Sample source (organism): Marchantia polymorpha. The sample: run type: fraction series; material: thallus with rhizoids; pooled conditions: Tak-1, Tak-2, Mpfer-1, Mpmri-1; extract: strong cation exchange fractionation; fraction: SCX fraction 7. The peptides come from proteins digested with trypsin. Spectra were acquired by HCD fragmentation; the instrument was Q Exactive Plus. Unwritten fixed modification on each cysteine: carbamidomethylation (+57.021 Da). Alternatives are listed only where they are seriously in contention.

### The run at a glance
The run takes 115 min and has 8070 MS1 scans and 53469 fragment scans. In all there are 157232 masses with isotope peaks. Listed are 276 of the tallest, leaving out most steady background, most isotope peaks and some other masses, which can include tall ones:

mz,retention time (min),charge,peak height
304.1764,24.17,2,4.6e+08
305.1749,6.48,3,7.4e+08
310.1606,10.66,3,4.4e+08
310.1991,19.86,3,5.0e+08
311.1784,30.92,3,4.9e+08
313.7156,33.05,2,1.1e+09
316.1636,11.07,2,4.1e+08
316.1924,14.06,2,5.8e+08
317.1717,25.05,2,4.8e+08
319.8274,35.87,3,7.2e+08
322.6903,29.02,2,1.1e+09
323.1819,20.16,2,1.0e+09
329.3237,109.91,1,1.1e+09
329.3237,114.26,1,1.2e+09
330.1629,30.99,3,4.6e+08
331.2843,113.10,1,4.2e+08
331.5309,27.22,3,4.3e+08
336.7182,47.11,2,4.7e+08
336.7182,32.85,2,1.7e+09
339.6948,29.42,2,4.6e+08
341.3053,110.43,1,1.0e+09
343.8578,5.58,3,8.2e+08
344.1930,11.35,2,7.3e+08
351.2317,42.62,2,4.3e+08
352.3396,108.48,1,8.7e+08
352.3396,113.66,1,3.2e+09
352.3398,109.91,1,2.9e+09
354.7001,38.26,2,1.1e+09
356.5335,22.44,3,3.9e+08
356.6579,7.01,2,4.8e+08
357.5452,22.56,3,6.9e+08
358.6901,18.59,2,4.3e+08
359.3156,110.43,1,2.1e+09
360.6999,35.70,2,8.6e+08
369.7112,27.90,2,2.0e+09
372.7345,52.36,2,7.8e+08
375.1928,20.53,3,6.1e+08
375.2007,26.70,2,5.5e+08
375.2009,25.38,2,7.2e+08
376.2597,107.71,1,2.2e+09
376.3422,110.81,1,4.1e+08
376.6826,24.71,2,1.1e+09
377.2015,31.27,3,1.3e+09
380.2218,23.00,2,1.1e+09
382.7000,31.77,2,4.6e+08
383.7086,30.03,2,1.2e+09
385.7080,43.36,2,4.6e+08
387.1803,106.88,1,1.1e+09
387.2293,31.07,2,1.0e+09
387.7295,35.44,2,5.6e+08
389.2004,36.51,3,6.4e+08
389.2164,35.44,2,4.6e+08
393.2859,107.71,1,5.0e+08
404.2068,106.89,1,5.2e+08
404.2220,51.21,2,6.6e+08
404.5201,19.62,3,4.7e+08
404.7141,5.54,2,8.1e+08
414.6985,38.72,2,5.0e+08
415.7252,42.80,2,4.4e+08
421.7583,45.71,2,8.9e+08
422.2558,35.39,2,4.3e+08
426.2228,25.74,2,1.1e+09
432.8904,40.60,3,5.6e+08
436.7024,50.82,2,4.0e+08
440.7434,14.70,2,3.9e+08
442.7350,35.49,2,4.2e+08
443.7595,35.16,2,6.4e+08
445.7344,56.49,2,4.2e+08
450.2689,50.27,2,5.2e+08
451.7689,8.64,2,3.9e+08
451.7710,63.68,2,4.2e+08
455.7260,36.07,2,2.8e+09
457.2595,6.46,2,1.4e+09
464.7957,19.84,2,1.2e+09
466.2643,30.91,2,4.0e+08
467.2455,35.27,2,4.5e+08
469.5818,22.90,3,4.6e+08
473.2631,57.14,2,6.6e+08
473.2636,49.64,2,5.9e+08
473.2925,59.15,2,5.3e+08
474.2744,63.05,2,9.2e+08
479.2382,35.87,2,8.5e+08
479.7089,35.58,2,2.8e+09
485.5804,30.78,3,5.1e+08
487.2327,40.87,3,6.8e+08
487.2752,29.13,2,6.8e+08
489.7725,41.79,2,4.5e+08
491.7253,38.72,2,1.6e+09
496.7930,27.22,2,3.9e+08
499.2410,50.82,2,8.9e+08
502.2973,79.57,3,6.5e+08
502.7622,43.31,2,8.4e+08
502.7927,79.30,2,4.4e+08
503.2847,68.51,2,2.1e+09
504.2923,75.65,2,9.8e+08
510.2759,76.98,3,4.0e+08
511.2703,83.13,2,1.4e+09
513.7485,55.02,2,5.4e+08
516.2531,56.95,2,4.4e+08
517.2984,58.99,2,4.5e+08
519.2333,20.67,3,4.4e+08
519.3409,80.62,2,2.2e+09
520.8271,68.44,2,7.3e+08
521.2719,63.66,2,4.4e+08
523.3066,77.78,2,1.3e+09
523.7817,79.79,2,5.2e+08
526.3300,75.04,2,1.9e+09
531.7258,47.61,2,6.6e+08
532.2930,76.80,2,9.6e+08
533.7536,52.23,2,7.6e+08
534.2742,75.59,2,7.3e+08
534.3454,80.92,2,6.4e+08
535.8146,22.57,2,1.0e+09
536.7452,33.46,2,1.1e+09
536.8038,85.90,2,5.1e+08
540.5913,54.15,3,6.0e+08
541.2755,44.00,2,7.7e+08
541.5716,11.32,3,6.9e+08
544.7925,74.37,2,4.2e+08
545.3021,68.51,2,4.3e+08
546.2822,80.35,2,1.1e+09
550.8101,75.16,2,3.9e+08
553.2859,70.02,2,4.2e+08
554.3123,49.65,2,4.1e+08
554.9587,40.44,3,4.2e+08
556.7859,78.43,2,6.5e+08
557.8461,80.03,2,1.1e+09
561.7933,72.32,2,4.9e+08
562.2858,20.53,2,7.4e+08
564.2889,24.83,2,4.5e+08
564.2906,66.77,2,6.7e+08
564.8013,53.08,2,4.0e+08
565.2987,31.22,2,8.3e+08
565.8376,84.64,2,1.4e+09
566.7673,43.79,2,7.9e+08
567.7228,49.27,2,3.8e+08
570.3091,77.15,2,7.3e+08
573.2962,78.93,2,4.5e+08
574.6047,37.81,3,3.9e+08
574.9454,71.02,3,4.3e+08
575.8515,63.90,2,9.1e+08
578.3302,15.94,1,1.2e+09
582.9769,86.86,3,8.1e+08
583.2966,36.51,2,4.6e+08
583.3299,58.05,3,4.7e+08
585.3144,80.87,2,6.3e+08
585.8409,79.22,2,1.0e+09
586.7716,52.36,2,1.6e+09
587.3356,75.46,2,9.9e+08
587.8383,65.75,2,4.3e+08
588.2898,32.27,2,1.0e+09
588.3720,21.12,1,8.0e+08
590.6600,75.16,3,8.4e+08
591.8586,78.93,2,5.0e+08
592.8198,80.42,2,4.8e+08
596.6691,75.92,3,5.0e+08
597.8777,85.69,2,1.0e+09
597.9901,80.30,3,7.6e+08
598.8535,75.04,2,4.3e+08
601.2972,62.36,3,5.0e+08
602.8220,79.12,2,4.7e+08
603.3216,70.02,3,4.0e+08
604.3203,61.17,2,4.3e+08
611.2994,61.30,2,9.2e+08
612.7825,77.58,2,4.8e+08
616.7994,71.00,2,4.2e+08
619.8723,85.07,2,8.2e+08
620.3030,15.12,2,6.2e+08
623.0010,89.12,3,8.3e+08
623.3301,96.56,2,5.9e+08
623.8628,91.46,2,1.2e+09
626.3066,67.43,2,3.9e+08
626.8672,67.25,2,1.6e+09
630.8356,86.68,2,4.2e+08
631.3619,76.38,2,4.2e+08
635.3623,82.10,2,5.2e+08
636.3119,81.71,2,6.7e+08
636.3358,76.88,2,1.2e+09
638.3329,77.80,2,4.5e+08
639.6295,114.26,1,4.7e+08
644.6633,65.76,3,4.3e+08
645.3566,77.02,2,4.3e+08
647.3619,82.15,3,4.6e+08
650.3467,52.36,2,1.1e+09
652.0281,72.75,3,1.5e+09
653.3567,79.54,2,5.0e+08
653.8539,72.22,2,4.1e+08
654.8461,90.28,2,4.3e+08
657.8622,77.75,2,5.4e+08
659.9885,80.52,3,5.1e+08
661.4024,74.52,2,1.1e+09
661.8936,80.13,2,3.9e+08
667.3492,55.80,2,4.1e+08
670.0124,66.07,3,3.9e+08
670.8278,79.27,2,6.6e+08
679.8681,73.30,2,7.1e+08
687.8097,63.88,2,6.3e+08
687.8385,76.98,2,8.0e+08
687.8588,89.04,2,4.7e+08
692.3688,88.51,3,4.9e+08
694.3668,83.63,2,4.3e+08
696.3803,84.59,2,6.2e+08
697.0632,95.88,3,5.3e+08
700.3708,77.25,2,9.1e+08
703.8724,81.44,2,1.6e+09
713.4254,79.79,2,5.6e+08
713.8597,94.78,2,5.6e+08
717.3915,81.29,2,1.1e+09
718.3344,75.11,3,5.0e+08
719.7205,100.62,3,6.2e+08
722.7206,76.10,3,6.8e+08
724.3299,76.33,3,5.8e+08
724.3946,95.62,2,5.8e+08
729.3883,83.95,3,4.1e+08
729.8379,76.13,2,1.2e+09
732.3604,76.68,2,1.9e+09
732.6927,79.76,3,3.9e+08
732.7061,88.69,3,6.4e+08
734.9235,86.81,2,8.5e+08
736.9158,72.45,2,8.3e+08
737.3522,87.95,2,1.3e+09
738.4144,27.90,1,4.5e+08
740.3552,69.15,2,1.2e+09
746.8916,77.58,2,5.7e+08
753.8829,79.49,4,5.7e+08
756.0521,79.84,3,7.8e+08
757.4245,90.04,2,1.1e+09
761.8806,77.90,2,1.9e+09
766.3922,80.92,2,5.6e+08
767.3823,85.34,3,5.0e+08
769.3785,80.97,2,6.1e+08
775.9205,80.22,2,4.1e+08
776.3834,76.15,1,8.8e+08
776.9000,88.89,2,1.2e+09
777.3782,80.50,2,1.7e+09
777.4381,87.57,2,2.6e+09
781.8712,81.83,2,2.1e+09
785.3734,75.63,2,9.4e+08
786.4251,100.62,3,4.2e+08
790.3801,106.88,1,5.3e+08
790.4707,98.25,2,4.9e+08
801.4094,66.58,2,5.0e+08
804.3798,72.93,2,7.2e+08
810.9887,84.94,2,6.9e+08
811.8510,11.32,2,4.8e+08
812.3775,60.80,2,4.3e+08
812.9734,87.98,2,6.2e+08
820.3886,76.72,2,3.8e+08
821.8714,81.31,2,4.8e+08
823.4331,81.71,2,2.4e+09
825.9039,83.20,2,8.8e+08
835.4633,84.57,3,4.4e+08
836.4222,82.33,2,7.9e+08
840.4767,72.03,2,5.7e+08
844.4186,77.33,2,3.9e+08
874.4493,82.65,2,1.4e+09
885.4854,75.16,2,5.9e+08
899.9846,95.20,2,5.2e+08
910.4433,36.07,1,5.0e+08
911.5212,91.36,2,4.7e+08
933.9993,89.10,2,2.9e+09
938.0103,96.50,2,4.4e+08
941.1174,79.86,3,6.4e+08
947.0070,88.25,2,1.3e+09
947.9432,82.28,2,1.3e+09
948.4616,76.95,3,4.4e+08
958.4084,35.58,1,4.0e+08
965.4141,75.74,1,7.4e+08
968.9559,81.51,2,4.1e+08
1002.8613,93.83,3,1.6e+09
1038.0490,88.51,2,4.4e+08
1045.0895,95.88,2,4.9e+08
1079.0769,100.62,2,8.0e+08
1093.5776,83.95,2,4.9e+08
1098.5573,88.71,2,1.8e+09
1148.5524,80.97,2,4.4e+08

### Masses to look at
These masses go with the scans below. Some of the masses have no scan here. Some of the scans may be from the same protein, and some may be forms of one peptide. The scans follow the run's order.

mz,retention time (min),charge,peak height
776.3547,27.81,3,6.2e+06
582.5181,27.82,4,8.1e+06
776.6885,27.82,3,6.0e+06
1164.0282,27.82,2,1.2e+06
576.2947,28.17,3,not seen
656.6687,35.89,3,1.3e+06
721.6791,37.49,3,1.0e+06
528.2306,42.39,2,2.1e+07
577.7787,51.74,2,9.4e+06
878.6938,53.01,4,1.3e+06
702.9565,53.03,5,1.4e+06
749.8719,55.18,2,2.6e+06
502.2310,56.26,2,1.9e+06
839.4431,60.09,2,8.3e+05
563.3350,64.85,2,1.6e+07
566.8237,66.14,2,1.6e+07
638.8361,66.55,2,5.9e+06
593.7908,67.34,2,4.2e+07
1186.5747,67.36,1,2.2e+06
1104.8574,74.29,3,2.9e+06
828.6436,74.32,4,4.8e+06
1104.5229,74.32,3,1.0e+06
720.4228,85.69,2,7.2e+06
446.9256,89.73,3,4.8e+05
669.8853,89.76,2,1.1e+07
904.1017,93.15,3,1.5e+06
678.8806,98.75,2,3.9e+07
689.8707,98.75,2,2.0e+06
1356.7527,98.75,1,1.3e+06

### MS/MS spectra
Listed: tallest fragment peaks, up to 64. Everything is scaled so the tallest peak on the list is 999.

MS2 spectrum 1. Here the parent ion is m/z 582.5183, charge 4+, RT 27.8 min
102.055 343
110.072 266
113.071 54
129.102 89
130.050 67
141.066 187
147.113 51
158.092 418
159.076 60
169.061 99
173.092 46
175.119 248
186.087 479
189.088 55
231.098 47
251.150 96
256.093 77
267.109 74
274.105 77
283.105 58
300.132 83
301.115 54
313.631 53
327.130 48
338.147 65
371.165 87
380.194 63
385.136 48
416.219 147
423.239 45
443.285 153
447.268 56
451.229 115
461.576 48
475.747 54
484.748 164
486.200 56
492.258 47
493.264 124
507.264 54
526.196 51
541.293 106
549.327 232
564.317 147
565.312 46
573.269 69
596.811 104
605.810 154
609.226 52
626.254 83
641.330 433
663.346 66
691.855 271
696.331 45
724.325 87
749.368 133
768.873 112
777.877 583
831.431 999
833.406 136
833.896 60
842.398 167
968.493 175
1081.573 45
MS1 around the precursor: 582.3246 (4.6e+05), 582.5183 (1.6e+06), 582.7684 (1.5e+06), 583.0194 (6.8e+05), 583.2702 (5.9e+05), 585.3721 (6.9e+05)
Identified fragments:
y1	175.119
y4	447.268
y6	663.346
y8	831.431
y8(2+)	416.219
y9	968.493
y9(2+)	484.748
y10	1081.573
y10(2+)	541.293
y11(2+)	605.810
y12(2+)	641.330
y13(2+)	691.855
y13(3+)	461.576
y14(2+)	749.368
y15(2+)	777.877
y16(2+)	842.398
b2	186.087
b3	300.132
b4	371.165
b5	486.200
y9-H2O(2+)	475.747
y11-H2O(2+)	596.811
y15-H2O(2+)	768.873
y16-NH3(2+)	833.896
b2-NH3	169.061
b3-NH3	283.105
b6-NH3	526.196
b7-H2O	626.254
a2	158.092
int(GT-H2O)	141.066
int(GT)	159.076
int(TA)	173.092
int(TE)	231.098
int(LH)	251.150
int(DGT-H2O)	256.093
int(DGT)	274.105
int(NAD)	301.115
int(ELH)	380.194
int(AELH)	451.229
imm(E)	102.055
imm(H)	110.072
Sequences that fit:
1. NANADGTEGDTAELHPASESGKR, 0.99
Source protein: Uncharacterized protein (AXG93_2265s1120, A0A176WDM4)

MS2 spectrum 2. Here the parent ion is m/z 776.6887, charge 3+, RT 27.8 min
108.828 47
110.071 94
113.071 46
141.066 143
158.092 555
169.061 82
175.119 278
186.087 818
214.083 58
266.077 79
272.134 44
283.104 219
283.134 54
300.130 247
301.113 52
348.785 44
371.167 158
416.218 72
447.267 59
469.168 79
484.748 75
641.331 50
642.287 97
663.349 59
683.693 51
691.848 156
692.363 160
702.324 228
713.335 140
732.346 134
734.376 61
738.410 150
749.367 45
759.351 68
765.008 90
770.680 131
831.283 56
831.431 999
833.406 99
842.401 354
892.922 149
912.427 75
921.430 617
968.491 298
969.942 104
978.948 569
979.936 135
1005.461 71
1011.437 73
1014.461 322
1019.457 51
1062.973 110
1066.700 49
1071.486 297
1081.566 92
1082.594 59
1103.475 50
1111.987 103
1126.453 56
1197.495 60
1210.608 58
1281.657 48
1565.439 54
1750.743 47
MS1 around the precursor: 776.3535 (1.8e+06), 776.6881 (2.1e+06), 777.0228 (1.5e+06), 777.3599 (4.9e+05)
Identified fragments:
y1	175.119
y4	447.267
y6	663.349
y7	734.376
y8	831.431
y8(2+)	416.218
y9	968.491
y9(2+)	484.748
y10	1081.566
y11	1210.608
y12	1281.657
y12(2+)	641.331
y13(2+)	691.848
y14(2+)	749.367
y16(2+)	842.401
y17(2+)	892.922
y18(2+)	921.430
y19(2+)	978.948
y20(2+)	1014.461
y21(2+)	1071.486
b2	186.087
b3	300.130
b4	371.167
y18-H2O(2+)	912.427
y19-H2O(2+)	969.942
y20-H2O(2+)	1005.461
y21-NH3(2+)	1062.973
b2-NH3	169.061
b3-NH3	283.104
b5-NH3	469.168
a2	158.092
a3	272.134
parent-NH3(3+)	770.680
int(NAD)	301.113
imm(H)	110.071
Sequences that fit:
1. NANADGTEGDTAELHPASESGKR selected as M+1, 0.99
Source protein: Uncharacterized protein (AXG93_2265s1120, A0A176WDM4)

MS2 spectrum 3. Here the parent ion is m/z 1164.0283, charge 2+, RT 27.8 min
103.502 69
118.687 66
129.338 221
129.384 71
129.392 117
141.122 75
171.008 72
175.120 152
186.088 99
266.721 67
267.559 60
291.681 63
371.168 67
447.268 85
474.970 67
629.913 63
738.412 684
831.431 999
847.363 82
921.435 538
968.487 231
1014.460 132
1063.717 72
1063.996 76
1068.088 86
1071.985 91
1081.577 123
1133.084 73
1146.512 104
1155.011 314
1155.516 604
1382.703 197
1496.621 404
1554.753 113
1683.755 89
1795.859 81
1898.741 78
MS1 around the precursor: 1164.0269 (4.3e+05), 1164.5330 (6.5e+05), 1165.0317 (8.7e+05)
The same neutral mass as scan 1, at another charge and at about the same time. The peaks in common include that scan's b2, b4, y1, y4, y8, y9 and y10.
Identified fragments:
y1	175.120
y4	447.268
y8	831.431
y9	968.487
y10	1081.577
y13	1382.703
y15	1554.753
y18(2+)	921.435
y20(2+)	1014.460
b2	186.088
b4	371.168
b15	1496.621
parent-NH3(2+)	1155.516
Sequences that fit:
1. NANADGTEGDTAELHPASESGKR, 0.99
Source protein: Uncharacterized protein (AXG93_2265s1120, A0A176WDM4)

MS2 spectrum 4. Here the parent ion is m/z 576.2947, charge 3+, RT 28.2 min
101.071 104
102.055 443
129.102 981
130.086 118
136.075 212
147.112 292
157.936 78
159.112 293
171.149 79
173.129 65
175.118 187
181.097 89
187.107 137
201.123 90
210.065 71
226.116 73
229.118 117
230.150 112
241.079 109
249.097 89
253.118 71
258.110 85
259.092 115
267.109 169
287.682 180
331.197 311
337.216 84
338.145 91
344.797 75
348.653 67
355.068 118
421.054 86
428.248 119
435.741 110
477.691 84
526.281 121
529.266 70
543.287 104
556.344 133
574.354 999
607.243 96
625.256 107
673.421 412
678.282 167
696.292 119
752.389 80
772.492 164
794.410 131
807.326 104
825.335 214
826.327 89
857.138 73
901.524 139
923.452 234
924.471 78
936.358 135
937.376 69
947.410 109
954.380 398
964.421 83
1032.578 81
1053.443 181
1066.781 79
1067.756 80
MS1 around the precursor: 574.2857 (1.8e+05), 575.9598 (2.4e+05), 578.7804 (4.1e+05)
Identified fragments:
y1	147.112
y5	574.354
y5(2+)	287.682
y6	673.421
y6(2+)	337.216
y7	772.492
y8	901.524
b2	267.109
b3	338.145
b6	625.256
b7	696.292
b7(2+)	348.653
b8	825.335
b9	954.380
b9(2+)	477.691
b10	1053.443
y1-H2O	129.102
y1-NH3	130.086
y4-H2O(2+)	230.150
y5-H2O	556.344
b2-H2O	249.097
b6-H2O	607.243
b7-H2O	678.282
b8-H2O	807.326
b9-H2O	936.358
a1	102.055
int(EV-CO)	201.123
int(EV)	229.118
int(EE-H2O)	241.079
int(AGE)	258.110
int(EE)	259.092
int(TTK)	331.197
int(PTTK)	428.248
Sequences that fit:
1. EHAGETAEEVVPTTKK selected as M+1, 0.99
Source protein: Complex 1 LYR protein domain-containing protein (AXG93_3911s1440, A0A176W4J8)

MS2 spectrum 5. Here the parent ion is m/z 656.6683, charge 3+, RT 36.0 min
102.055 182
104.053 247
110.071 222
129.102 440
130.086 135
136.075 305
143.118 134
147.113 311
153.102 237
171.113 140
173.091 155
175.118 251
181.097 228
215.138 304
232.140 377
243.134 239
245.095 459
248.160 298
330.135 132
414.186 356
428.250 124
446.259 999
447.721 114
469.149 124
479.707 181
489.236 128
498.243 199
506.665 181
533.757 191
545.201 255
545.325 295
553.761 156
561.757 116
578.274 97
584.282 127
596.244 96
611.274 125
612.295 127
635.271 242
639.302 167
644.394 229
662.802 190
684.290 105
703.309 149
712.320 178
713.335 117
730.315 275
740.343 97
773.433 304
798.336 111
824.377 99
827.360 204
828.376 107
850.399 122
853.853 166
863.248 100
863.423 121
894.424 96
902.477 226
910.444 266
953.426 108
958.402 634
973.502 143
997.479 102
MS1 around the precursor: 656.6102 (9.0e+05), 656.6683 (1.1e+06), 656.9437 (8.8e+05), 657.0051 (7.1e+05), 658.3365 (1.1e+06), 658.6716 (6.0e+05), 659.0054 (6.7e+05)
Identified fragments:
y1	147.113
y2	248.160
y4	446.259
y5	545.325
y6	644.394
y7	773.433
y8	902.477
y9	973.502
y16(2+)	863.423
b2	243.134
b8	894.424
b8(2+)	447.721
b9(2+)	498.243
b10(2+)	533.757
b12(2+)	662.802
b13(2+)	712.320
y1-H2O	129.102
y1-NH3	130.086
y4-H2O	428.250
b9-H2O(2+)	489.236
a2	215.138
imm(E)	102.055
imm(H)	110.071
Sequences that fit:
1. LEKEHAGETAEEVVPTTK, 0.99
Source protein: Complex 1 LYR protein domain-containing protein (AXG93_3911s1440, A0A176W4J8)

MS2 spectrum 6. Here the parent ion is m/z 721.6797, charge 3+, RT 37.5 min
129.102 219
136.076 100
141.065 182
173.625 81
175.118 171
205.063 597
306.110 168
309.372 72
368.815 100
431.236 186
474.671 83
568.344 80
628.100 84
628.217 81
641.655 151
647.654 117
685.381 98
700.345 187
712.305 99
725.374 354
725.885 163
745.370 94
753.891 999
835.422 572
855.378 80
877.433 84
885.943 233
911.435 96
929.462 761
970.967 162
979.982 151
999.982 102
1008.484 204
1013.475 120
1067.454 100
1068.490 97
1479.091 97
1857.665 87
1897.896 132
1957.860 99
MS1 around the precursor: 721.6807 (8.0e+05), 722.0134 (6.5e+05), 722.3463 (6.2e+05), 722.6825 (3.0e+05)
Identified fragments:
y1	175.118
y3	431.236
y12(2+)	725.374
y13(2+)	753.891
y14(2+)	835.422
y15(2+)	885.943
y16(2+)	929.462
y17(2+)	979.982
y18(2+)	1008.484
b2	205.063
b3	306.110
y13-NH3(2+)	745.370
y15-NH3(2+)	877.433
y17-H2O(2+)	970.967
y18-NH3(2+)	999.982
b2-CH4SO	141.065
parent-CH4SO(3+)	700.345
imm(Y)	136.076
Sequences that fit:
1. M(+15.99)GTSTYGPQRPLSQPDQQR, 0.99
Source protein: Nuclear pore complex protein Nup214 phenylalanine-glycine (FG) domain-containing protein (AXG93_3242s1530, A0A176WH17)

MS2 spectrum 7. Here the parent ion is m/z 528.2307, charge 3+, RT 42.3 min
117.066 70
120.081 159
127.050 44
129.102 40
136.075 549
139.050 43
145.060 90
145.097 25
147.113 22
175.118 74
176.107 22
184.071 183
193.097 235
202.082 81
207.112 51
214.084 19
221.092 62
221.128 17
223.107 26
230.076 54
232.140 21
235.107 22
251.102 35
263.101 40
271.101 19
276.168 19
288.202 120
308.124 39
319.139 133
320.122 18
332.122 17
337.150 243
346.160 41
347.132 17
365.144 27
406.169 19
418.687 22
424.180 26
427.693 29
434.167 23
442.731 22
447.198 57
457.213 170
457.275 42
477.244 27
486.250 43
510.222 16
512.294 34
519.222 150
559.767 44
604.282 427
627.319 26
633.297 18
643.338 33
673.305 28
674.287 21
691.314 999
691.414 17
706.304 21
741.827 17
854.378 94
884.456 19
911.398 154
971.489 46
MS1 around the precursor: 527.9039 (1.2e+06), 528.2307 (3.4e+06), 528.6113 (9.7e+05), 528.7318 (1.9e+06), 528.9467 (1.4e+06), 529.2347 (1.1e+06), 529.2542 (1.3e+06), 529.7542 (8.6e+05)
Identified fragments: nothing assigned
Sequences that fit: no peptide assigned

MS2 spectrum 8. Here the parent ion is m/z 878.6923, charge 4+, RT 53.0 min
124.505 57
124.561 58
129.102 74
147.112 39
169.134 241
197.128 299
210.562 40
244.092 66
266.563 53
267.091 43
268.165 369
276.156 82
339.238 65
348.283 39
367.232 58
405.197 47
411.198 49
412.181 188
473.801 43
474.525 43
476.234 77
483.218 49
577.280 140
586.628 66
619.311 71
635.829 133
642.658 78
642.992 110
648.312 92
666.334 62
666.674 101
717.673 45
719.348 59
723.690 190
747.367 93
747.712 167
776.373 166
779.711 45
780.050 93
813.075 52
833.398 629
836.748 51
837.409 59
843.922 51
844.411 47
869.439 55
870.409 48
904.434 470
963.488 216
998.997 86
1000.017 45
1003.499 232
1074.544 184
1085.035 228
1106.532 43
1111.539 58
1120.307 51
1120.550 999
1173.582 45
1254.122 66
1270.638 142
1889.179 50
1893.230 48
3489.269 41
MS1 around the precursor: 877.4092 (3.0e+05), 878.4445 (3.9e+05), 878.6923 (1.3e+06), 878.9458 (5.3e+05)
Identified fragments:
y1	147.112
y2	276.156
y3	405.197
y4	476.234
y5	577.280
y6	648.312
y7	719.348
y8	776.373
y9	833.398
y10	904.434
y11	1003.499
y12	1074.544
y14(2+)	635.829
b16(2+)	843.922
b17(3+)	586.628
b19(2+)	963.488
b19(3+)	642.658
b20(2+)	998.997
b20(3+)	666.334
b22(2+)	1085.035
b22(3+)	723.690
b23(2+)	1120.550
b23(3+)	747.367
b24(3+)	779.711
b26(2+)	1254.122
b27(3+)	869.439
y1-H2O	129.102
b23-H2O(2+)	1111.539
int(PV-CO)	169.134
int(PV)	197.128
int(AGD)	244.092
int(APV)	268.165
int(PVAV)	367.232
int(PAAGD)	412.181
int(PAAGDA)	483.218
b19(3+)+i	642.992
b20(3+)+i	666.674
b24(3+)+i	780.050
Sequences that fit:
1. VEKKDEQPVEGHPAAAAPAAGDAPVAVAGGAATAEEK selected as M+2, 0.99
Source protein: Uncharacterized protein (AXG93_2265s1120, A0A176WDM4)

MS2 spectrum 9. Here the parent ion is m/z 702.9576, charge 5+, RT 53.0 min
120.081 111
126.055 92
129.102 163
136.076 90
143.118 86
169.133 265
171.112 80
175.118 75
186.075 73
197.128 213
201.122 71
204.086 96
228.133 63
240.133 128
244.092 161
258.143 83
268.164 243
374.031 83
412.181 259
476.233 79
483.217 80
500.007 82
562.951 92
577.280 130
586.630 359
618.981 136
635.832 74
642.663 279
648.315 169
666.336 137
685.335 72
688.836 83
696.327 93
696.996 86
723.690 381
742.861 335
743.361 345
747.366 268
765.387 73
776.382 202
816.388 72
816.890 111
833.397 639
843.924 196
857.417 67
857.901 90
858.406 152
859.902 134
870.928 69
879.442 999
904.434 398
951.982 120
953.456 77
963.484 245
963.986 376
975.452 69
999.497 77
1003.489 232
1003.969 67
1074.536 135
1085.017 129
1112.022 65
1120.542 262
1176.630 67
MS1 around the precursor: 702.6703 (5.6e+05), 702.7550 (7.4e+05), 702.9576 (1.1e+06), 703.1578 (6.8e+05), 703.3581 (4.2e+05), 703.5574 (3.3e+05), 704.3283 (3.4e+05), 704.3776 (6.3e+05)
Identified fragments:
y4	476.233
y5	577.280
y6	648.315
y8	776.382
y9	833.397
y10	904.434
y11	1003.489
y12	1074.536
y14(2+)	635.832
b12(2+)	688.836
b16(2+)	843.924
b16(3+)	562.951
b17(2+)	879.442
b17(3+)	586.630
b18(3+)	618.981
b19(2+)	963.484
b19(3+)	642.663
b20(3+)	666.336
b21(3+)	685.335
b22(2+)	1085.017
b22(3+)	723.690
b23(2+)	1120.542
b23(3+)	747.366
y1-H2O	129.102
y2-H2O	258.143
b17-NH3(2+)	870.928
b23-NH3(2+)	1112.022
a2	201.122
int(VA-CO)	143.118
int(PV-CO)	169.133
int(VA)	171.112
int(PV)	197.128
int(VAG)	228.133
int(PAA)	240.133
int(AGD)	244.092
int(APV)	268.164
int(PAAGD)	412.181
int(PAAGDA)	483.217
b19(2+)+i	963.986
Sequences that fit:
1. VEKKDEQPVEGHPAAAAPAAGDAPVAVAGGAATAEEK selected as M+1, 0.90
Source protein: Uncharacterized protein (AXG93_2265s1120, A0A176WDM4)

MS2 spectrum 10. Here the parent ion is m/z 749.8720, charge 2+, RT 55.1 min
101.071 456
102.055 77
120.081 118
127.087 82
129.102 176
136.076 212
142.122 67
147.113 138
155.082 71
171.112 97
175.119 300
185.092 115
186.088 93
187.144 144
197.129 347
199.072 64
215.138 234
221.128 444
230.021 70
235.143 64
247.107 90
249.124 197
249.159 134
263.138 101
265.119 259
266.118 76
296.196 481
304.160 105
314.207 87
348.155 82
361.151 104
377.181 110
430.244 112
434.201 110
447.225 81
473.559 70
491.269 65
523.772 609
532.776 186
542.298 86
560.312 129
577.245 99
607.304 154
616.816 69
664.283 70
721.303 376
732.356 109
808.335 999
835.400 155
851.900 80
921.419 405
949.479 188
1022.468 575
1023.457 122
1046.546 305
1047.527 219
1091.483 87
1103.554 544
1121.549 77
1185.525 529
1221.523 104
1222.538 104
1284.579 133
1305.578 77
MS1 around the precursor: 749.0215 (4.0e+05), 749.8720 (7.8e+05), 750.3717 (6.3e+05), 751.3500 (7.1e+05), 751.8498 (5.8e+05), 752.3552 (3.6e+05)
Identified fragments:
y1	175.119
y4	577.245
y5	664.283
y6	721.303
y6(2+)	361.151
y7	808.335
y8	921.419
y9	1022.468
y10	1185.525
b2	215.138
b3	314.207
b2-H2O	197.129
b3-H2O	296.196
b5-H2O	560.312
a2	187.144
int(VY-CO)	235.143
int(YT-H2O)	247.107
int(VY)	263.138
int(YT)	265.119
imm(Q)	101.071
imm(Y)	136.076
Sequences that fit:
1. ITVYTISGSQNCR, 0.99
Source protein: Uncharacterized protein (AXG93_2265s1120, A0A176WDM4)

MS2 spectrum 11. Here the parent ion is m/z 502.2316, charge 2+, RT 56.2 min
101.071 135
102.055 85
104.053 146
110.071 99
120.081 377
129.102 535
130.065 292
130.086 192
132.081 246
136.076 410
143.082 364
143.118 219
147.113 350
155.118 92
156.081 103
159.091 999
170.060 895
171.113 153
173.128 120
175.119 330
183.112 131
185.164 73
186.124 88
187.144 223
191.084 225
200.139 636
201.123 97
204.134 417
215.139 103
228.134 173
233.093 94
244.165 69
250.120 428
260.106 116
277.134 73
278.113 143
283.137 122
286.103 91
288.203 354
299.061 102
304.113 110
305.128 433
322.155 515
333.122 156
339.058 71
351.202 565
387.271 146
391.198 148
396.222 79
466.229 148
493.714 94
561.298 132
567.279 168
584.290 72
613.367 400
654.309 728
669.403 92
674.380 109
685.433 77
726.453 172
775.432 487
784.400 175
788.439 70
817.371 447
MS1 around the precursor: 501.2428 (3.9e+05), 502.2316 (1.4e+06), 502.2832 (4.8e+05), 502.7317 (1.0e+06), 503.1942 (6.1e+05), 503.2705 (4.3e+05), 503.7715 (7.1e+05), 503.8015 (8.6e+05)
Identified fragments:
y1	147.113
y2	204.134
y3	351.202
y4	466.229
y5	567.279
y6	654.309
y7	817.371
y1-H2O	129.102
y1-NH3	130.086
y2-H2O	186.124
a2	322.155
parent-NH3(2+)	493.714
int(STD-H2O)	286.103
int(STD)	304.113
imm(F)	120.081
imm(Y)	136.076
imm(W)	159.091
Sequences that fit:
1. WYSTDFGK, 0.99
Source protein: Uncharacterized protein (AXG93_2265s1120, A0A176WDM4)

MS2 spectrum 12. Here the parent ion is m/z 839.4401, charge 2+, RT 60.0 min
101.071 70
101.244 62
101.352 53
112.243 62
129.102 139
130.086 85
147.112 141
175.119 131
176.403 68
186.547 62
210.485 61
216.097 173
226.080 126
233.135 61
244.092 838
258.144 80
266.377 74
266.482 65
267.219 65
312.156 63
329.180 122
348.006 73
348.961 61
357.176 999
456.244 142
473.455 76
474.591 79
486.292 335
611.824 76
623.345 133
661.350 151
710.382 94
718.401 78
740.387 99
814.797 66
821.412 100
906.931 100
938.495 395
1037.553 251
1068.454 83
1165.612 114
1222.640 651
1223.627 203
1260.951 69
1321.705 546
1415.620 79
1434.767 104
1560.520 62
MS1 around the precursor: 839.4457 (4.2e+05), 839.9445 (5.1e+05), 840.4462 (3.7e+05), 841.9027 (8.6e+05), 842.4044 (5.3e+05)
Identified fragments:
y1	147.112
y4	486.292
y5	623.345
y6	710.382
y8	938.495
y9	1037.553
y10	1165.612
y11	1222.640
y11(2+)	611.824
y12	1321.705
y12(2+)	661.350
y13	1434.767
b2	244.092
b3	357.176
b4	456.244
b7	740.387
y1-H2O	129.102
y1-NH3	130.086
y2-H2O	258.144
y7-H2O	821.412
b2-H2O	226.080
a2	216.097
a3	329.180
imm(Q)	101.071
Sequences that fit:
1. NEIVGQVVESHPLEK, 0.99
Source protein: Uncharacterized protein (AXG93_2265s1120, A0A176WDM4)

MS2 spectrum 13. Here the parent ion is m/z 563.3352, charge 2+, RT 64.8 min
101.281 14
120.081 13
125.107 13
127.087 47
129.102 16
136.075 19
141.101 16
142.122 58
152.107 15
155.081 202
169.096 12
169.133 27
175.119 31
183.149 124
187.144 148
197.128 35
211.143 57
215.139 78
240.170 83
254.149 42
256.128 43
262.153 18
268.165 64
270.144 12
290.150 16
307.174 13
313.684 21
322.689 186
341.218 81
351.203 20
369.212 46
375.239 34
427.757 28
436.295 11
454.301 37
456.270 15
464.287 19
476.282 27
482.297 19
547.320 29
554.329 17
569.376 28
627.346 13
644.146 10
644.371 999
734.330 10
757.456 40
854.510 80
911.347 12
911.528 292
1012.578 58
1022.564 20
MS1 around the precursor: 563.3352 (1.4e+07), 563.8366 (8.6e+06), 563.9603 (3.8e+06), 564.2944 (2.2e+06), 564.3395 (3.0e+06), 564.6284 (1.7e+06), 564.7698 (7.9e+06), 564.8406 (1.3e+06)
Identified fragments:
y1	175.119
y2	262.153
y3	375.239
y4	476.282
y5	547.320
y6	644.371
y6(2+)	322.689
y7	757.456
y8	854.510
y8(2+)	427.757
y9	911.528
y9(2+)	456.270
y10	1012.578
b2	215.139
b4	369.212
b5	482.297
y6-NH3	627.346
y6-H2O(2+)	313.684
b2-H2O	197.128
b3-H2O	254.149
b4-H2O	351.203
b5-H2O	464.287
a2	187.144
a4	341.218
a5	454.301
parent-H2O(2+)	554.329
int(GP-CO)	127.087
int(PA-CO)	141.101
int(GP)	155.081
int(PA)	169.096
int(PI-CO)	183.149
int(PI)	211.143
int(TGP)	256.128
int(GPI)	268.165
int(PAT)	270.144
Sequences that fit:
1. LTGPIPATLSR, 0.99
Source protein: Leucine-rich repeat-containing N-terminal plant-type domain-containing protein (AXG93_4874s1330, A0A176WEU5)

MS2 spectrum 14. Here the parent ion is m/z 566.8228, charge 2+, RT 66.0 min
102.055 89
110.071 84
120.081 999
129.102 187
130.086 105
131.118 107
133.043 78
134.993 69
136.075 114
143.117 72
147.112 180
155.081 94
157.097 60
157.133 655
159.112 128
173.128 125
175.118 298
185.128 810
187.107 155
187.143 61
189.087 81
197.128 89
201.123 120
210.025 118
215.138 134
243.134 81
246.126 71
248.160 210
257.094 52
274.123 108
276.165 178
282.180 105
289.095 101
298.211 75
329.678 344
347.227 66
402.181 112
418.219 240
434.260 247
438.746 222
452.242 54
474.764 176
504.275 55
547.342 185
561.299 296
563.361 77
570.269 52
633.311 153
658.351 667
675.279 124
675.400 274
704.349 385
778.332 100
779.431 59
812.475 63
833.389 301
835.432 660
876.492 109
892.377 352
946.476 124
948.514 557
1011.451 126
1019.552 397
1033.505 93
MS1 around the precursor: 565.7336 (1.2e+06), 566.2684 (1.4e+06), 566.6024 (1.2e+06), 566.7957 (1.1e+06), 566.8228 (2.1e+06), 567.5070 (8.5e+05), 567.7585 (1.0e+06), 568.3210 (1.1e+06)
Identified fragments:
y1	147.112
y2	248.160
y3	347.227
y4	434.260
y5	547.342
y6	675.400
y7	835.432
y7(2+)	418.219
y8	948.514
y8(2+)	474.764
y9	1019.552
b2	185.128
b3	298.211
y1-H2O	129.102
y1-NH3	130.086
a2	157.133
int(LCQ)	402.181
imm(C(cam))	133.043
Sequences that fit:
1. IALCQLSVTK, 0.99
Source protein: CN hydrolase domain-containing protein (Mp_1g18100, A0AAF6ARF8)

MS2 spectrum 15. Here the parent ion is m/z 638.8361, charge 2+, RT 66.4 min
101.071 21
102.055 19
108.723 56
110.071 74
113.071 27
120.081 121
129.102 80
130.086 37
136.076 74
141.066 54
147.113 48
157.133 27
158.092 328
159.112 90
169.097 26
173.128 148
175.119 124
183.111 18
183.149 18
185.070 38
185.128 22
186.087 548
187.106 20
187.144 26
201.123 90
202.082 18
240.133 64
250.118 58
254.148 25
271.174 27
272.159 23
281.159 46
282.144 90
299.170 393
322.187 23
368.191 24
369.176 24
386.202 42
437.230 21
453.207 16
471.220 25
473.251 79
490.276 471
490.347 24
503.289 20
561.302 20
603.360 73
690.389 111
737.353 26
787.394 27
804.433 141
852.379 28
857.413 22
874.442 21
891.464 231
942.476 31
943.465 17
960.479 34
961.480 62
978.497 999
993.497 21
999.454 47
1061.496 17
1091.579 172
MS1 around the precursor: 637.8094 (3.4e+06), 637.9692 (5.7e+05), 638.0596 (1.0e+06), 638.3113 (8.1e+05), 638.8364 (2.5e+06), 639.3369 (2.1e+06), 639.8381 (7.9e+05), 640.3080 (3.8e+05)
Identified fragments:
y1	175.119
y2	322.187
y4	490.276
y5	603.360
y6	690.389
y7	804.433
y8	891.464
y9	978.497
y10	1091.579
b2	186.087
b3	299.170
b4	386.202
b8	787.394
y4-NH3	473.251
y8-NH3	874.442
y8-H2O(2+)	437.230
y9-H2O	960.479
y9-NH3	961.480
b3-H2O	281.159
b3-NH3	282.144
b4-H2O	368.191
b4-NH3	369.176
a2	158.092
a3	271.174
int(AI-CO)	157.133
int(PA)	169.097
int(IS-CO)	173.128
int(IS-H2O)	183.111
int(AI)	185.128
int(IS)	201.123
int(SN)	202.082
int(AIS-H2O)	254.148
int(AIS)	272.159
imm(F)	120.081
Sequences that fit:
1. NAISSNSIPAFR, 0.99
Source protein: Uncharacterized protein (AXG93_3786s1040, A0A176W171)

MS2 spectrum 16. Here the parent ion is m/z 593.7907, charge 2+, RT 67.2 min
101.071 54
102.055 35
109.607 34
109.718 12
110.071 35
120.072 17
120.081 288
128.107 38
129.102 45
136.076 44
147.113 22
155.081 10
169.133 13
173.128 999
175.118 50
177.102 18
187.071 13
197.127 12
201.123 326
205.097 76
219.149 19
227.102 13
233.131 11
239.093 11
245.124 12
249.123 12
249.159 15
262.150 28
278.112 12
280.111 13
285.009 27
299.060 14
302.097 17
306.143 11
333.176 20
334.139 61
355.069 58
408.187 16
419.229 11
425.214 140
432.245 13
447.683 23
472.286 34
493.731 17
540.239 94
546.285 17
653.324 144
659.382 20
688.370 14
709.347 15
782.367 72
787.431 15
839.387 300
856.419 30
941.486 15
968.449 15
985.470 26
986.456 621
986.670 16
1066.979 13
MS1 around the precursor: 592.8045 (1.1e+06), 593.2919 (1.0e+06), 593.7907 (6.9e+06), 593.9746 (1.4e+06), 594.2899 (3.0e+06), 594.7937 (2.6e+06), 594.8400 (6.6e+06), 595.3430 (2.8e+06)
Identified fragments:
y1	175.118
y2	262.150
y3	425.214
y4	540.239
y5	653.324
y6	782.367
y7	839.387
y8	986.456
y8(2+)	493.731
b2	201.123
y2-NH3	245.124
y3-NH3	408.187
y8-H2O	968.449
a2	173.128
int(FG-CO)	177.102
int(GE)	187.071
int(FG)	205.097
int(FGE)	334.139
imm(E)	102.055
imm(F)	120.081
imm(Y)	136.076
Sequences that fit:
1. TVFGEIDYSR, 0.99
Source protein: CN hydrolase domain-containing protein (Mp_1g18100, A0AAF6ARF8)

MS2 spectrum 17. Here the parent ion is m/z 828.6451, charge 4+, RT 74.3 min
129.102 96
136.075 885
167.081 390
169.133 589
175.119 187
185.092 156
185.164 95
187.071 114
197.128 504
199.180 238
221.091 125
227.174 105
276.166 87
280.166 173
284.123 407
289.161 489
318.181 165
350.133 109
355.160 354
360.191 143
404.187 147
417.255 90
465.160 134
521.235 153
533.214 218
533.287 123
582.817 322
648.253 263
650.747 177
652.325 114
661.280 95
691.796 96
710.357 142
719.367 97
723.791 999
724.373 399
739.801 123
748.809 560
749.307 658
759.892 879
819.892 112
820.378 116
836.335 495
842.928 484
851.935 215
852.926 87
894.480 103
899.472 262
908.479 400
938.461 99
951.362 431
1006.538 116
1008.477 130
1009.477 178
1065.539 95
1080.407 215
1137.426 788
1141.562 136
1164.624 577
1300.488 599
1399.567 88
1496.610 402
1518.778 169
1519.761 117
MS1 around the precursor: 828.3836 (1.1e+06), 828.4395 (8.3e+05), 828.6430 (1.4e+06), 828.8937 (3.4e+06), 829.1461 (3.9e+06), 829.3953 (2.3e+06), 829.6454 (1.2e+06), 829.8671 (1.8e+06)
Identified fragments:
y1	175.119
y2	289.161
y3	404.187
y5	648.253
y6	749.307
y7	836.335
y8	951.362
y9	1080.407
y10	1137.426
y11	1300.488
y11(2+)	650.747
y12	1399.567
y13	1496.610
y13(2+)	748.809
b2	227.174
b9(2+)	533.287
b10	1164.624
b10(2+)	582.817
b13(2+)	724.373
b14	1518.778
b14(2+)	759.892
b16(2+)	851.935
b17(2+)	908.479
b19(2+)	1006.538
b28(3+)	1008.477
y13-H2O(2+)	739.801
b3-H2O(2+)	169.133
b16-H2O(2+)	842.928
b17-H2O(2+)	899.472
a2	199.180
int(PS-H2O)	167.081
int(PS)	185.092
int(AD)	187.071
int(VP)	197.128
int(YG)	221.091
int(PAD)	284.123
int(YGE)	350.133
int(PADA)	355.160
int(PVY)	360.191
int(YGED)	465.160
int(PVYGED)	661.280
imm(Y)	136.075
Sequences that fit:
1. LIKDVHETEVPADAPSLPVYGEDSTDEDNR, 0.99
Source protein: Uncharacterized protein (AXG93_2265s1120, A0A176WDM4)

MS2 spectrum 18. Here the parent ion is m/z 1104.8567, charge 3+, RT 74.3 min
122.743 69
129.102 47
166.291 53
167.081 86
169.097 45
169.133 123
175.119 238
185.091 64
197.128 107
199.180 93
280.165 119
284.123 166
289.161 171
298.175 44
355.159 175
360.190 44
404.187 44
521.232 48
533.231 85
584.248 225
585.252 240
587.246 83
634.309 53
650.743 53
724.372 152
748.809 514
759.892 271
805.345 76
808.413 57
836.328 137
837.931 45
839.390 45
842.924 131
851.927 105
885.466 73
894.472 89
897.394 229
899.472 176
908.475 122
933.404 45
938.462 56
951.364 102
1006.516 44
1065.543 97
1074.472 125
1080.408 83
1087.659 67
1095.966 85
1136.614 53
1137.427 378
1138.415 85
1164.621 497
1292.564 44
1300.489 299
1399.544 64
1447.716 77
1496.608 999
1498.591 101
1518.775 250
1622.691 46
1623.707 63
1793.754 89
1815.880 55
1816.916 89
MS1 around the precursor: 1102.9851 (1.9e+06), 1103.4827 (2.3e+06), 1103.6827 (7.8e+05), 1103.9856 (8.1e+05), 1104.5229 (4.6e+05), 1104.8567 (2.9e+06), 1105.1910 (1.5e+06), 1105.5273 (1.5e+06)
Identified fragments:
y1	175.119
y2	289.161
y3	404.187
y4	533.231
y7	836.328
y8	951.364
y9	1080.408
y10	1137.427
y11	1300.489
y11(2+)	650.743
y12	1399.544
y13	1496.608
y13(2+)	748.809
y14(2+)	805.345
y16	1793.754
y16(2+)	897.394
y20(2+)	1074.472
b9	1065.543
b10	1164.621
b13	1447.716
b13(2+)	724.372
b14	1518.775
b14(2+)	759.892
b15(2+)	808.413
b16(2+)	851.927
b17(2+)	908.475
b3-H2O(2+)	169.133
b16-H2O(2+)	842.924
b17-H2O(2+)	899.472
a2	199.180
int(PS-H2O)	167.081
int(PA)	169.097
int(PS)	185.091
int(VP)	197.128
int(PSL-H2O)	280.165
int(PAD)	284.123
int(PSL)	298.175
int(PADA)	355.159
int(PVY)	360.190
Sequences that fit:
1. LIKDVHETEVPADAPSLPVYGEDSTDEDNR selected as M+1, 0.99
Source protein: Uncharacterized protein (AXG93_2265s1120, A0A176WDM4)

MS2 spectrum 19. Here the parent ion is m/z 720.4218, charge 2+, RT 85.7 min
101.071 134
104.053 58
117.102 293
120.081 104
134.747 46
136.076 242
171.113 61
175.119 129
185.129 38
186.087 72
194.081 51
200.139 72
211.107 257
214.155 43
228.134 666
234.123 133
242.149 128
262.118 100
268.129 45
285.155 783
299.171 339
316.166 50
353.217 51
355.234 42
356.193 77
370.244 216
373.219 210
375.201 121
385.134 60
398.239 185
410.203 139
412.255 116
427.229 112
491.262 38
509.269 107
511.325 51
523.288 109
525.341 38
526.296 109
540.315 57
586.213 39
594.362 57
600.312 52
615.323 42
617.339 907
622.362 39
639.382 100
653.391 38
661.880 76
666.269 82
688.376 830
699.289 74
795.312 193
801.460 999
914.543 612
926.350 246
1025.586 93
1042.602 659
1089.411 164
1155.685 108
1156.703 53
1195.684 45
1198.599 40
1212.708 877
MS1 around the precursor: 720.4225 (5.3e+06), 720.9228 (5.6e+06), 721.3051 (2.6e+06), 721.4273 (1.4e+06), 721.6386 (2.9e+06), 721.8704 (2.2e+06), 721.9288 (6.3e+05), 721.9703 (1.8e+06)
Identified fragments:
y1	175.119
y3	373.219
y5	617.339
y6	688.376
y7	801.460
y8	914.543
y9	1042.602
y10	1155.685
y11	1212.708
b2	228.134
b3	285.155
b4	398.239
b5	526.296
b6	639.382
y3-NH3	356.193
y5-NH3	600.312
y11-NH3	1195.684
y12-H2O(2+)	661.880
b2-NH3	211.107
b3-NH3	268.129
b5-NH3	509.269
a2	200.139
a4	370.244
int(GL)	171.113
int(LA)	185.129
int(QG)	186.087
int(LQ-CO)	214.155
int(LQ)	242.149
int(QGL)	299.171
int(APF)	316.166
int(LQI)	355.234
int(GLQI)	412.255
int(QGLQ)	427.229
imm(Q)	101.071
imm(F)	120.081
Sequences that fit:
1. VQGLQILAPFPTR, 0.99
Source protein: Leucine-rich repeat-containing N-terminal plant-type domain-containing protein (AXG93_4874s1330, A0A176WEU5)

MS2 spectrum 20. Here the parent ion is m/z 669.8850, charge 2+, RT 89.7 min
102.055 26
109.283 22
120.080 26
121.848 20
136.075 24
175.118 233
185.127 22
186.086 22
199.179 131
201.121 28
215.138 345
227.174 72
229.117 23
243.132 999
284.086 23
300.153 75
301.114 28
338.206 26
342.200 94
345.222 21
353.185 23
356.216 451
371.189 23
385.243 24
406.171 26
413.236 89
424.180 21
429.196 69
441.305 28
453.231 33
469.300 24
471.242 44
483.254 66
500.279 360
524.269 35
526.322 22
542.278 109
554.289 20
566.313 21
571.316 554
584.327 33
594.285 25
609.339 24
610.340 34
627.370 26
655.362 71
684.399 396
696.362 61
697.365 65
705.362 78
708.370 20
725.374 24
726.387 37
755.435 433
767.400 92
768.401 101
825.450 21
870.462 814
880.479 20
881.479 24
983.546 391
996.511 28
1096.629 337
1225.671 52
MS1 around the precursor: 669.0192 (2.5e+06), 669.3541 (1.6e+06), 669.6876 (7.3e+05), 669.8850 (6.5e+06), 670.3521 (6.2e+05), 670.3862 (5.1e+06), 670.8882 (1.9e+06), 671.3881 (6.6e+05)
Identified fragments:
y1	175.118
y4	500.279
y5	571.316
y6	684.399
y7	755.435
y8	870.462
y9	983.546
y10	1096.629
y11	1225.671
b2	243.132
b3	356.216
b4	469.300
b5	584.327
b6	655.362
y4-NH3	483.254
y5-NH3	554.289
b3-H2O	338.206
b5-H2O	566.313
a2	215.138
a4	441.305
a6	627.370
int(AI)	185.127
int(LL-CO)	199.179
int(LD-CO)	201.121
int(LL)	227.174
int(LD)	229.117
int(LDA)	300.153
int(LLD)	342.200
int(DAIA)	371.189
int(LLDA)	413.236
int(ELLD)	471.242
imm(E)	102.055
Sequences that fit:
1. IELLDAIAPLDR, 0.99
Source protein: Plastid lipid-associated protein/fibrillin conserved domain-containing protein (Mp_1g00160, A0AAF6AJV4)
Probably mixed in: EPGSAIGLVGQDIASTYGLR (3+), giving y3 345.222, y6 696.362, b8 725.374, y7 767.400, y8 880.479

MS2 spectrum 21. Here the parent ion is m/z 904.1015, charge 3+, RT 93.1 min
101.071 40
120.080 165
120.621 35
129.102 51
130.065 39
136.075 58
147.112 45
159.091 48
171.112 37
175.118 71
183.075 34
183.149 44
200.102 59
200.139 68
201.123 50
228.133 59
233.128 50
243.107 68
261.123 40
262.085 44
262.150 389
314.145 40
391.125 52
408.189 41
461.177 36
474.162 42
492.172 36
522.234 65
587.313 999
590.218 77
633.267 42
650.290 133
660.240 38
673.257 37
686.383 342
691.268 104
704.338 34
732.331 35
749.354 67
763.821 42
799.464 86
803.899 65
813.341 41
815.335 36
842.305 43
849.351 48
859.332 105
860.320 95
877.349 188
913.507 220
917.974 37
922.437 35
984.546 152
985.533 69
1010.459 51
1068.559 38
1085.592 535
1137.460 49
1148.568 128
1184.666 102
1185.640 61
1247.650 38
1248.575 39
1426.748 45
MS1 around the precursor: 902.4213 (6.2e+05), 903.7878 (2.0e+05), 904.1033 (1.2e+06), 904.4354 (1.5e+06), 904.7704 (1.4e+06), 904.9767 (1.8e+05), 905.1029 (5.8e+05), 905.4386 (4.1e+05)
Identified fragments:
y1	175.118
y2	262.150
y5	587.313
y6	686.383
y7	799.464
y8	913.507
y9	984.546
y10	1085.592
y11	1184.666
y13	1426.748
b2	200.102
b3	314.145
b4	461.177
b5	590.218
b6	691.268
b7	877.349
b9	1137.460
y10-NH3	1068.559
b2-NH3	183.075
b6-H2O	673.257
b7-H2O	859.332
b7-NH3	860.320
a7	849.351
int(QV-CO)	200.139
int(VT)	201.123
int(QV)	228.133
int(PY-CO)	233.128
int(QN)	243.107
int(PY)	261.123
int(NM(+15.99))	262.085
int(NM(+15.99)E)	391.125
int(PYF)	408.189
int(NM(+15.99)ET)	492.172
int(PYFN)	522.234
int(PYFNQ)	650.290
int(PYFNQV)	749.354
imm(Q)	101.071
imm(F)	120.080
imm(Y)	136.075
imm(W)	159.091
Sequences that fit:
1. AQNM(+15.99)ETWPYFNQVTANLVPIDSR, 0.99
Source protein: Plastid lipid-associated protein/fibrillin conserved domain-containing protein (Mp_1g00160, A0AAF6AJV4)

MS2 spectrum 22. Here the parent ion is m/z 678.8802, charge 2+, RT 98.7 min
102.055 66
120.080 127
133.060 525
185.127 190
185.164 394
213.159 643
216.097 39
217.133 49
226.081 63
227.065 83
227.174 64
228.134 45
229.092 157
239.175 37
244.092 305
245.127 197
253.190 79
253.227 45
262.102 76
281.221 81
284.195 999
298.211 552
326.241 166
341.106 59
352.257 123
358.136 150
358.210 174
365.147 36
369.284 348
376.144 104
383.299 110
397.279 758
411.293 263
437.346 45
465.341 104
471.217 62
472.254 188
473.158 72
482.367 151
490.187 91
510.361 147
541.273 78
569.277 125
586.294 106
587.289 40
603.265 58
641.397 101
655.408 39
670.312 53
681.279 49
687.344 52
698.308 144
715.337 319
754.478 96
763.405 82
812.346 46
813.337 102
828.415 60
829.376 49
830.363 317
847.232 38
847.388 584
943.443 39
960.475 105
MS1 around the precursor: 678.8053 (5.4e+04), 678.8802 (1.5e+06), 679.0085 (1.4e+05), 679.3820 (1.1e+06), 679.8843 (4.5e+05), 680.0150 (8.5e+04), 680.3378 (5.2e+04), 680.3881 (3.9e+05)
Identified fragments:
y1	133.060
y2	262.102
y3	376.144
y4	490.187
y5	603.265
y7	847.388
y8	960.475
b2	213.159
b3	284.195
b4	397.279
b5	510.361
b7	754.478
y2-H2O	244.092
y3-H2O	358.136
y4-NH3	473.158
y7-H2O	829.376
y7-NH3	830.363
y8-NH3	943.443
a2	185.164
a4	369.284
a5	482.367
int(LA)	185.127
int(PF-CO)	217.133
int(LL)	227.174
int(LN)	228.134
int(NN)	229.092
int(PF)	245.127
int(LAL)	298.211
int(LPF)	358.210
int(LALL)	411.293
int(LNNE)	471.217
int(PFLN)	472.254
int(PFLNN)	586.294
int(PFLNNE)	715.337
imm(E)	102.055
imm(F)	120.080
Sequences that fit:
1. VLALLPFLNNEN, 0.99
Source protein: Small ribosomal subunit protein bS18c (rps18, P06375)

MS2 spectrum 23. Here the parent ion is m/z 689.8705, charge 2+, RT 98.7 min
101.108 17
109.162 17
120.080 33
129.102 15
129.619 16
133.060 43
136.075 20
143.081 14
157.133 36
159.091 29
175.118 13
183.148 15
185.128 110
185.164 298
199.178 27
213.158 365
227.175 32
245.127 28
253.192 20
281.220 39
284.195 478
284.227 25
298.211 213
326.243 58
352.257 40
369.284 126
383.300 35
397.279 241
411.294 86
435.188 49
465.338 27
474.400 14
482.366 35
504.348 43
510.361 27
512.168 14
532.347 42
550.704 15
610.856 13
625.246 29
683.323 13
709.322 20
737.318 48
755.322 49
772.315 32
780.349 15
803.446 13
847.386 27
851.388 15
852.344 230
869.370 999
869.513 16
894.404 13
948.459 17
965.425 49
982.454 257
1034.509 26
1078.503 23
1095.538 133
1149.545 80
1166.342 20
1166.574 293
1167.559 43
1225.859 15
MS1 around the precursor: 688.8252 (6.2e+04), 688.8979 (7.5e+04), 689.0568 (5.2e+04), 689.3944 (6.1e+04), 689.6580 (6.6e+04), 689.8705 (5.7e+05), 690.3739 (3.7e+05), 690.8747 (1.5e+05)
Against scan 22, the neutral mass is about 21.98 Da heavier. Shared peaks include scan 22's b2, b3, b4, b5 and y1. Moved by the same mass: scan 22's y4 to 512.168, y5 to 625.246, y7 to 869.370, y8 to 982.454.
Identified fragments:
y1	133.060
y4	512.168
y5	625.246
y6	772.315
y7	869.370
y8	982.454
y9	1095.538
y10	1166.574
b2	213.158
b3	284.195
b4	397.279
b5	510.361
y7-NH3	852.344
y8-NH3	965.425
y9-NH3	1078.503
y10-NH3	1149.545
a2	185.164
a4	369.284
a5	482.366
int(LA-CO)	157.133
int(LA)	185.128
int(LL-CO)	199.178
int(LL)	227.175
int(PF)	245.127
int(LAL)	298.211
int(LALL)	411.294
int(PFLNNE(+21.98))	737.318
imm(F)	120.080
Sequences that fit:
1. VLALLPFLNNEN and a sodium ion in place of a proton (+21.982 Da), position not fixed by the fragments, 0.90
Source protein: Small ribosomal subunit protein bS18c (rps18, P06375)

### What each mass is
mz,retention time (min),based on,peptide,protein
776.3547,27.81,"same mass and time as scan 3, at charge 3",NANADGTEGDTAELHPASESGKR,Uncharacterized protein (A0A176WDM4)
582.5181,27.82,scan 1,NANADGTEGDTAELHPASESGKR,Uncharacterized protein (A0A176WDM4)
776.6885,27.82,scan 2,NANADGTEGDTAELHPASESGKR selected as M+1,Uncharacterized protein (A0A176WDM4)
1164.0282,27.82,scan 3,NANADGTEGDTAELHPASESGKR,Uncharacterized protein (A0A176WDM4)
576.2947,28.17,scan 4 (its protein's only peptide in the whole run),EHAGETAEEVVPTTKK selected as M+1,Complex 1 LYR protein domain-containing protein (A0A176W4J8) (rests on one peptide)
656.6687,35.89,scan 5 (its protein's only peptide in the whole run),LEKEHAGETAEEVVPTTK,Complex 1 LYR protein domain-containing protein (A0A176W4J8) (rests on one peptide)
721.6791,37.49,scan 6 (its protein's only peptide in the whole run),M(+15.99)GTSTYGPQRPLSQPDQQR,Nuclear pore complex protein Nup214 phenylalanine-glycine (FG) domain-containing protein (A0A176WH17) (rests on one peptide)
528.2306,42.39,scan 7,unknown,-
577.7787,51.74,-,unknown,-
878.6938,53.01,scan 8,VEKKDEQPVEGHPAAAAPAAGDAPVAVAGGAATAEEK selected as M+2,Uncharacterized protein (A0A176WDM4)
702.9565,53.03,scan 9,VEKKDEQPVEGHPAAAAPAAGDAPVAVAGGAATAEEK selected as M+1,Uncharacterized protein (A0A176WDM4)
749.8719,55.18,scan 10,ITVYTISGSQNCR,Uncharacterized protein (A0A176WDM4)
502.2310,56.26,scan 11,WYSTDFGK,Uncharacterized protein (A0A176WDM4)
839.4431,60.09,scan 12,NEIVGQVVESHPLEK,Uncharacterized protein (A0A176WDM4)
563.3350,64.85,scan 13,LTGPIPATLSR,Leucine-rich repeat-containing N-terminal plant-type domain-containing protein (A0A176WEU5)
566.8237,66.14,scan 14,IALCQLSVTK,CN hydrolase domain-containing protein (A0AAF6ARF8)
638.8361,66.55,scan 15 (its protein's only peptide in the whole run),NAISSNSIPAFR,Uncharacterized protein (A0A176W171) (rests on one peptide)
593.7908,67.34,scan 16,TVFGEIDYSR,CN hydrolase domain-containing protein (A0AAF6ARF8)
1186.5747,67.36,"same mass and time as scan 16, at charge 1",TVFGEIDYSR,CN hydrolase domain-containing protein (A0AAF6ARF8)
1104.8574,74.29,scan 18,LIKDVHETEVPADAPSLPVYGEDSTDEDNR selected as M+1,Uncharacterized protein (A0A176WDM4)
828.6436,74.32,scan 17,LIKDVHETEVPADAPSLPVYGEDSTDEDNR,Uncharacterized protein (A0A176WDM4)
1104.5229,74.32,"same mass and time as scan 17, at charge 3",LIKDVHETEVPADAPSLPVYGEDSTDEDNR,Uncharacterized protein (A0A176WDM4)
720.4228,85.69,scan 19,VQGLQILAPFPTR,Leucine-rich repeat-containing N-terminal plant-type domain-containing protein (A0A176WEU5)
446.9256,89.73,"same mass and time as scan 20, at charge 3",IELLDAIAPLDR,Plastid lipid-associated protein/fibrillin conserved domain-containing protein (A0AAF6AJV4)
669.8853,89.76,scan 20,IELLDAIAPLDR,Plastid lipid-associated protein/fibrillin conserved domain-containing protein (A0AAF6AJV4)
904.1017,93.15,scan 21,AQNM(+15.99)ETWPYFNQVTANLVPIDSR,Plastid lipid-associated protein/fibrillin conserved domain-containing protein (A0AAF6AJV4)
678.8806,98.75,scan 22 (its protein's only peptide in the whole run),VLALLPFLNNEN,rps18 (rests on one peptide)
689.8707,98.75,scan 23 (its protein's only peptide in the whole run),VLALLPFLNNEN with a sodium ion in place of a proton (+21.982 Da); the site is not settled,rps18 (rests on one peptide)
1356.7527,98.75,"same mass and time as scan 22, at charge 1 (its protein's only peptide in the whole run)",VLALLPFLNNEN,rps18 (rests on one peptide)

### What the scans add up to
- Scans 1, 2, 3, 8, 9, 10, 11, 12, 17 and 18: 6 peptides of Uncharacterized protein (AXG93_2265s1120, A0A176WDM4). These scans cover residues 38-74, 102-124, 220-234, 258-270, 334-363 and 692-699 of its 735 residues.
- Scans 4 and 5: 2 peptides of Complex 1 LYR protein domain-containing protein (AXG93_3911s1440, A0A176W4J8). These scans cover residues 89-107 of its 113 residues.
- Scans 13 and 19: 2 peptides of Leucine-rich repeat-containing N-terminal plant-type domain-containing protein (AXG93_4874s1330, A0A176WEU5). These scans cover residues 118-130 and 291-301 of its 647 residues.
- Scans 14 and 16: 2 peptides of CN hydrolase domain-containing protein (Mp_1g18100, A0AAF6ARF8). These scans cover residues 82-91 and 322-331 of its 358 residues.
- Scans 20 and 21: 2 peptides of Plastid lipid-associated protein/fibrillin conserved domain-containing protein (Mp_1g00160, A0AAF6AJV4). These scans cover residues 99-110 and 184-206 of its 266 residues.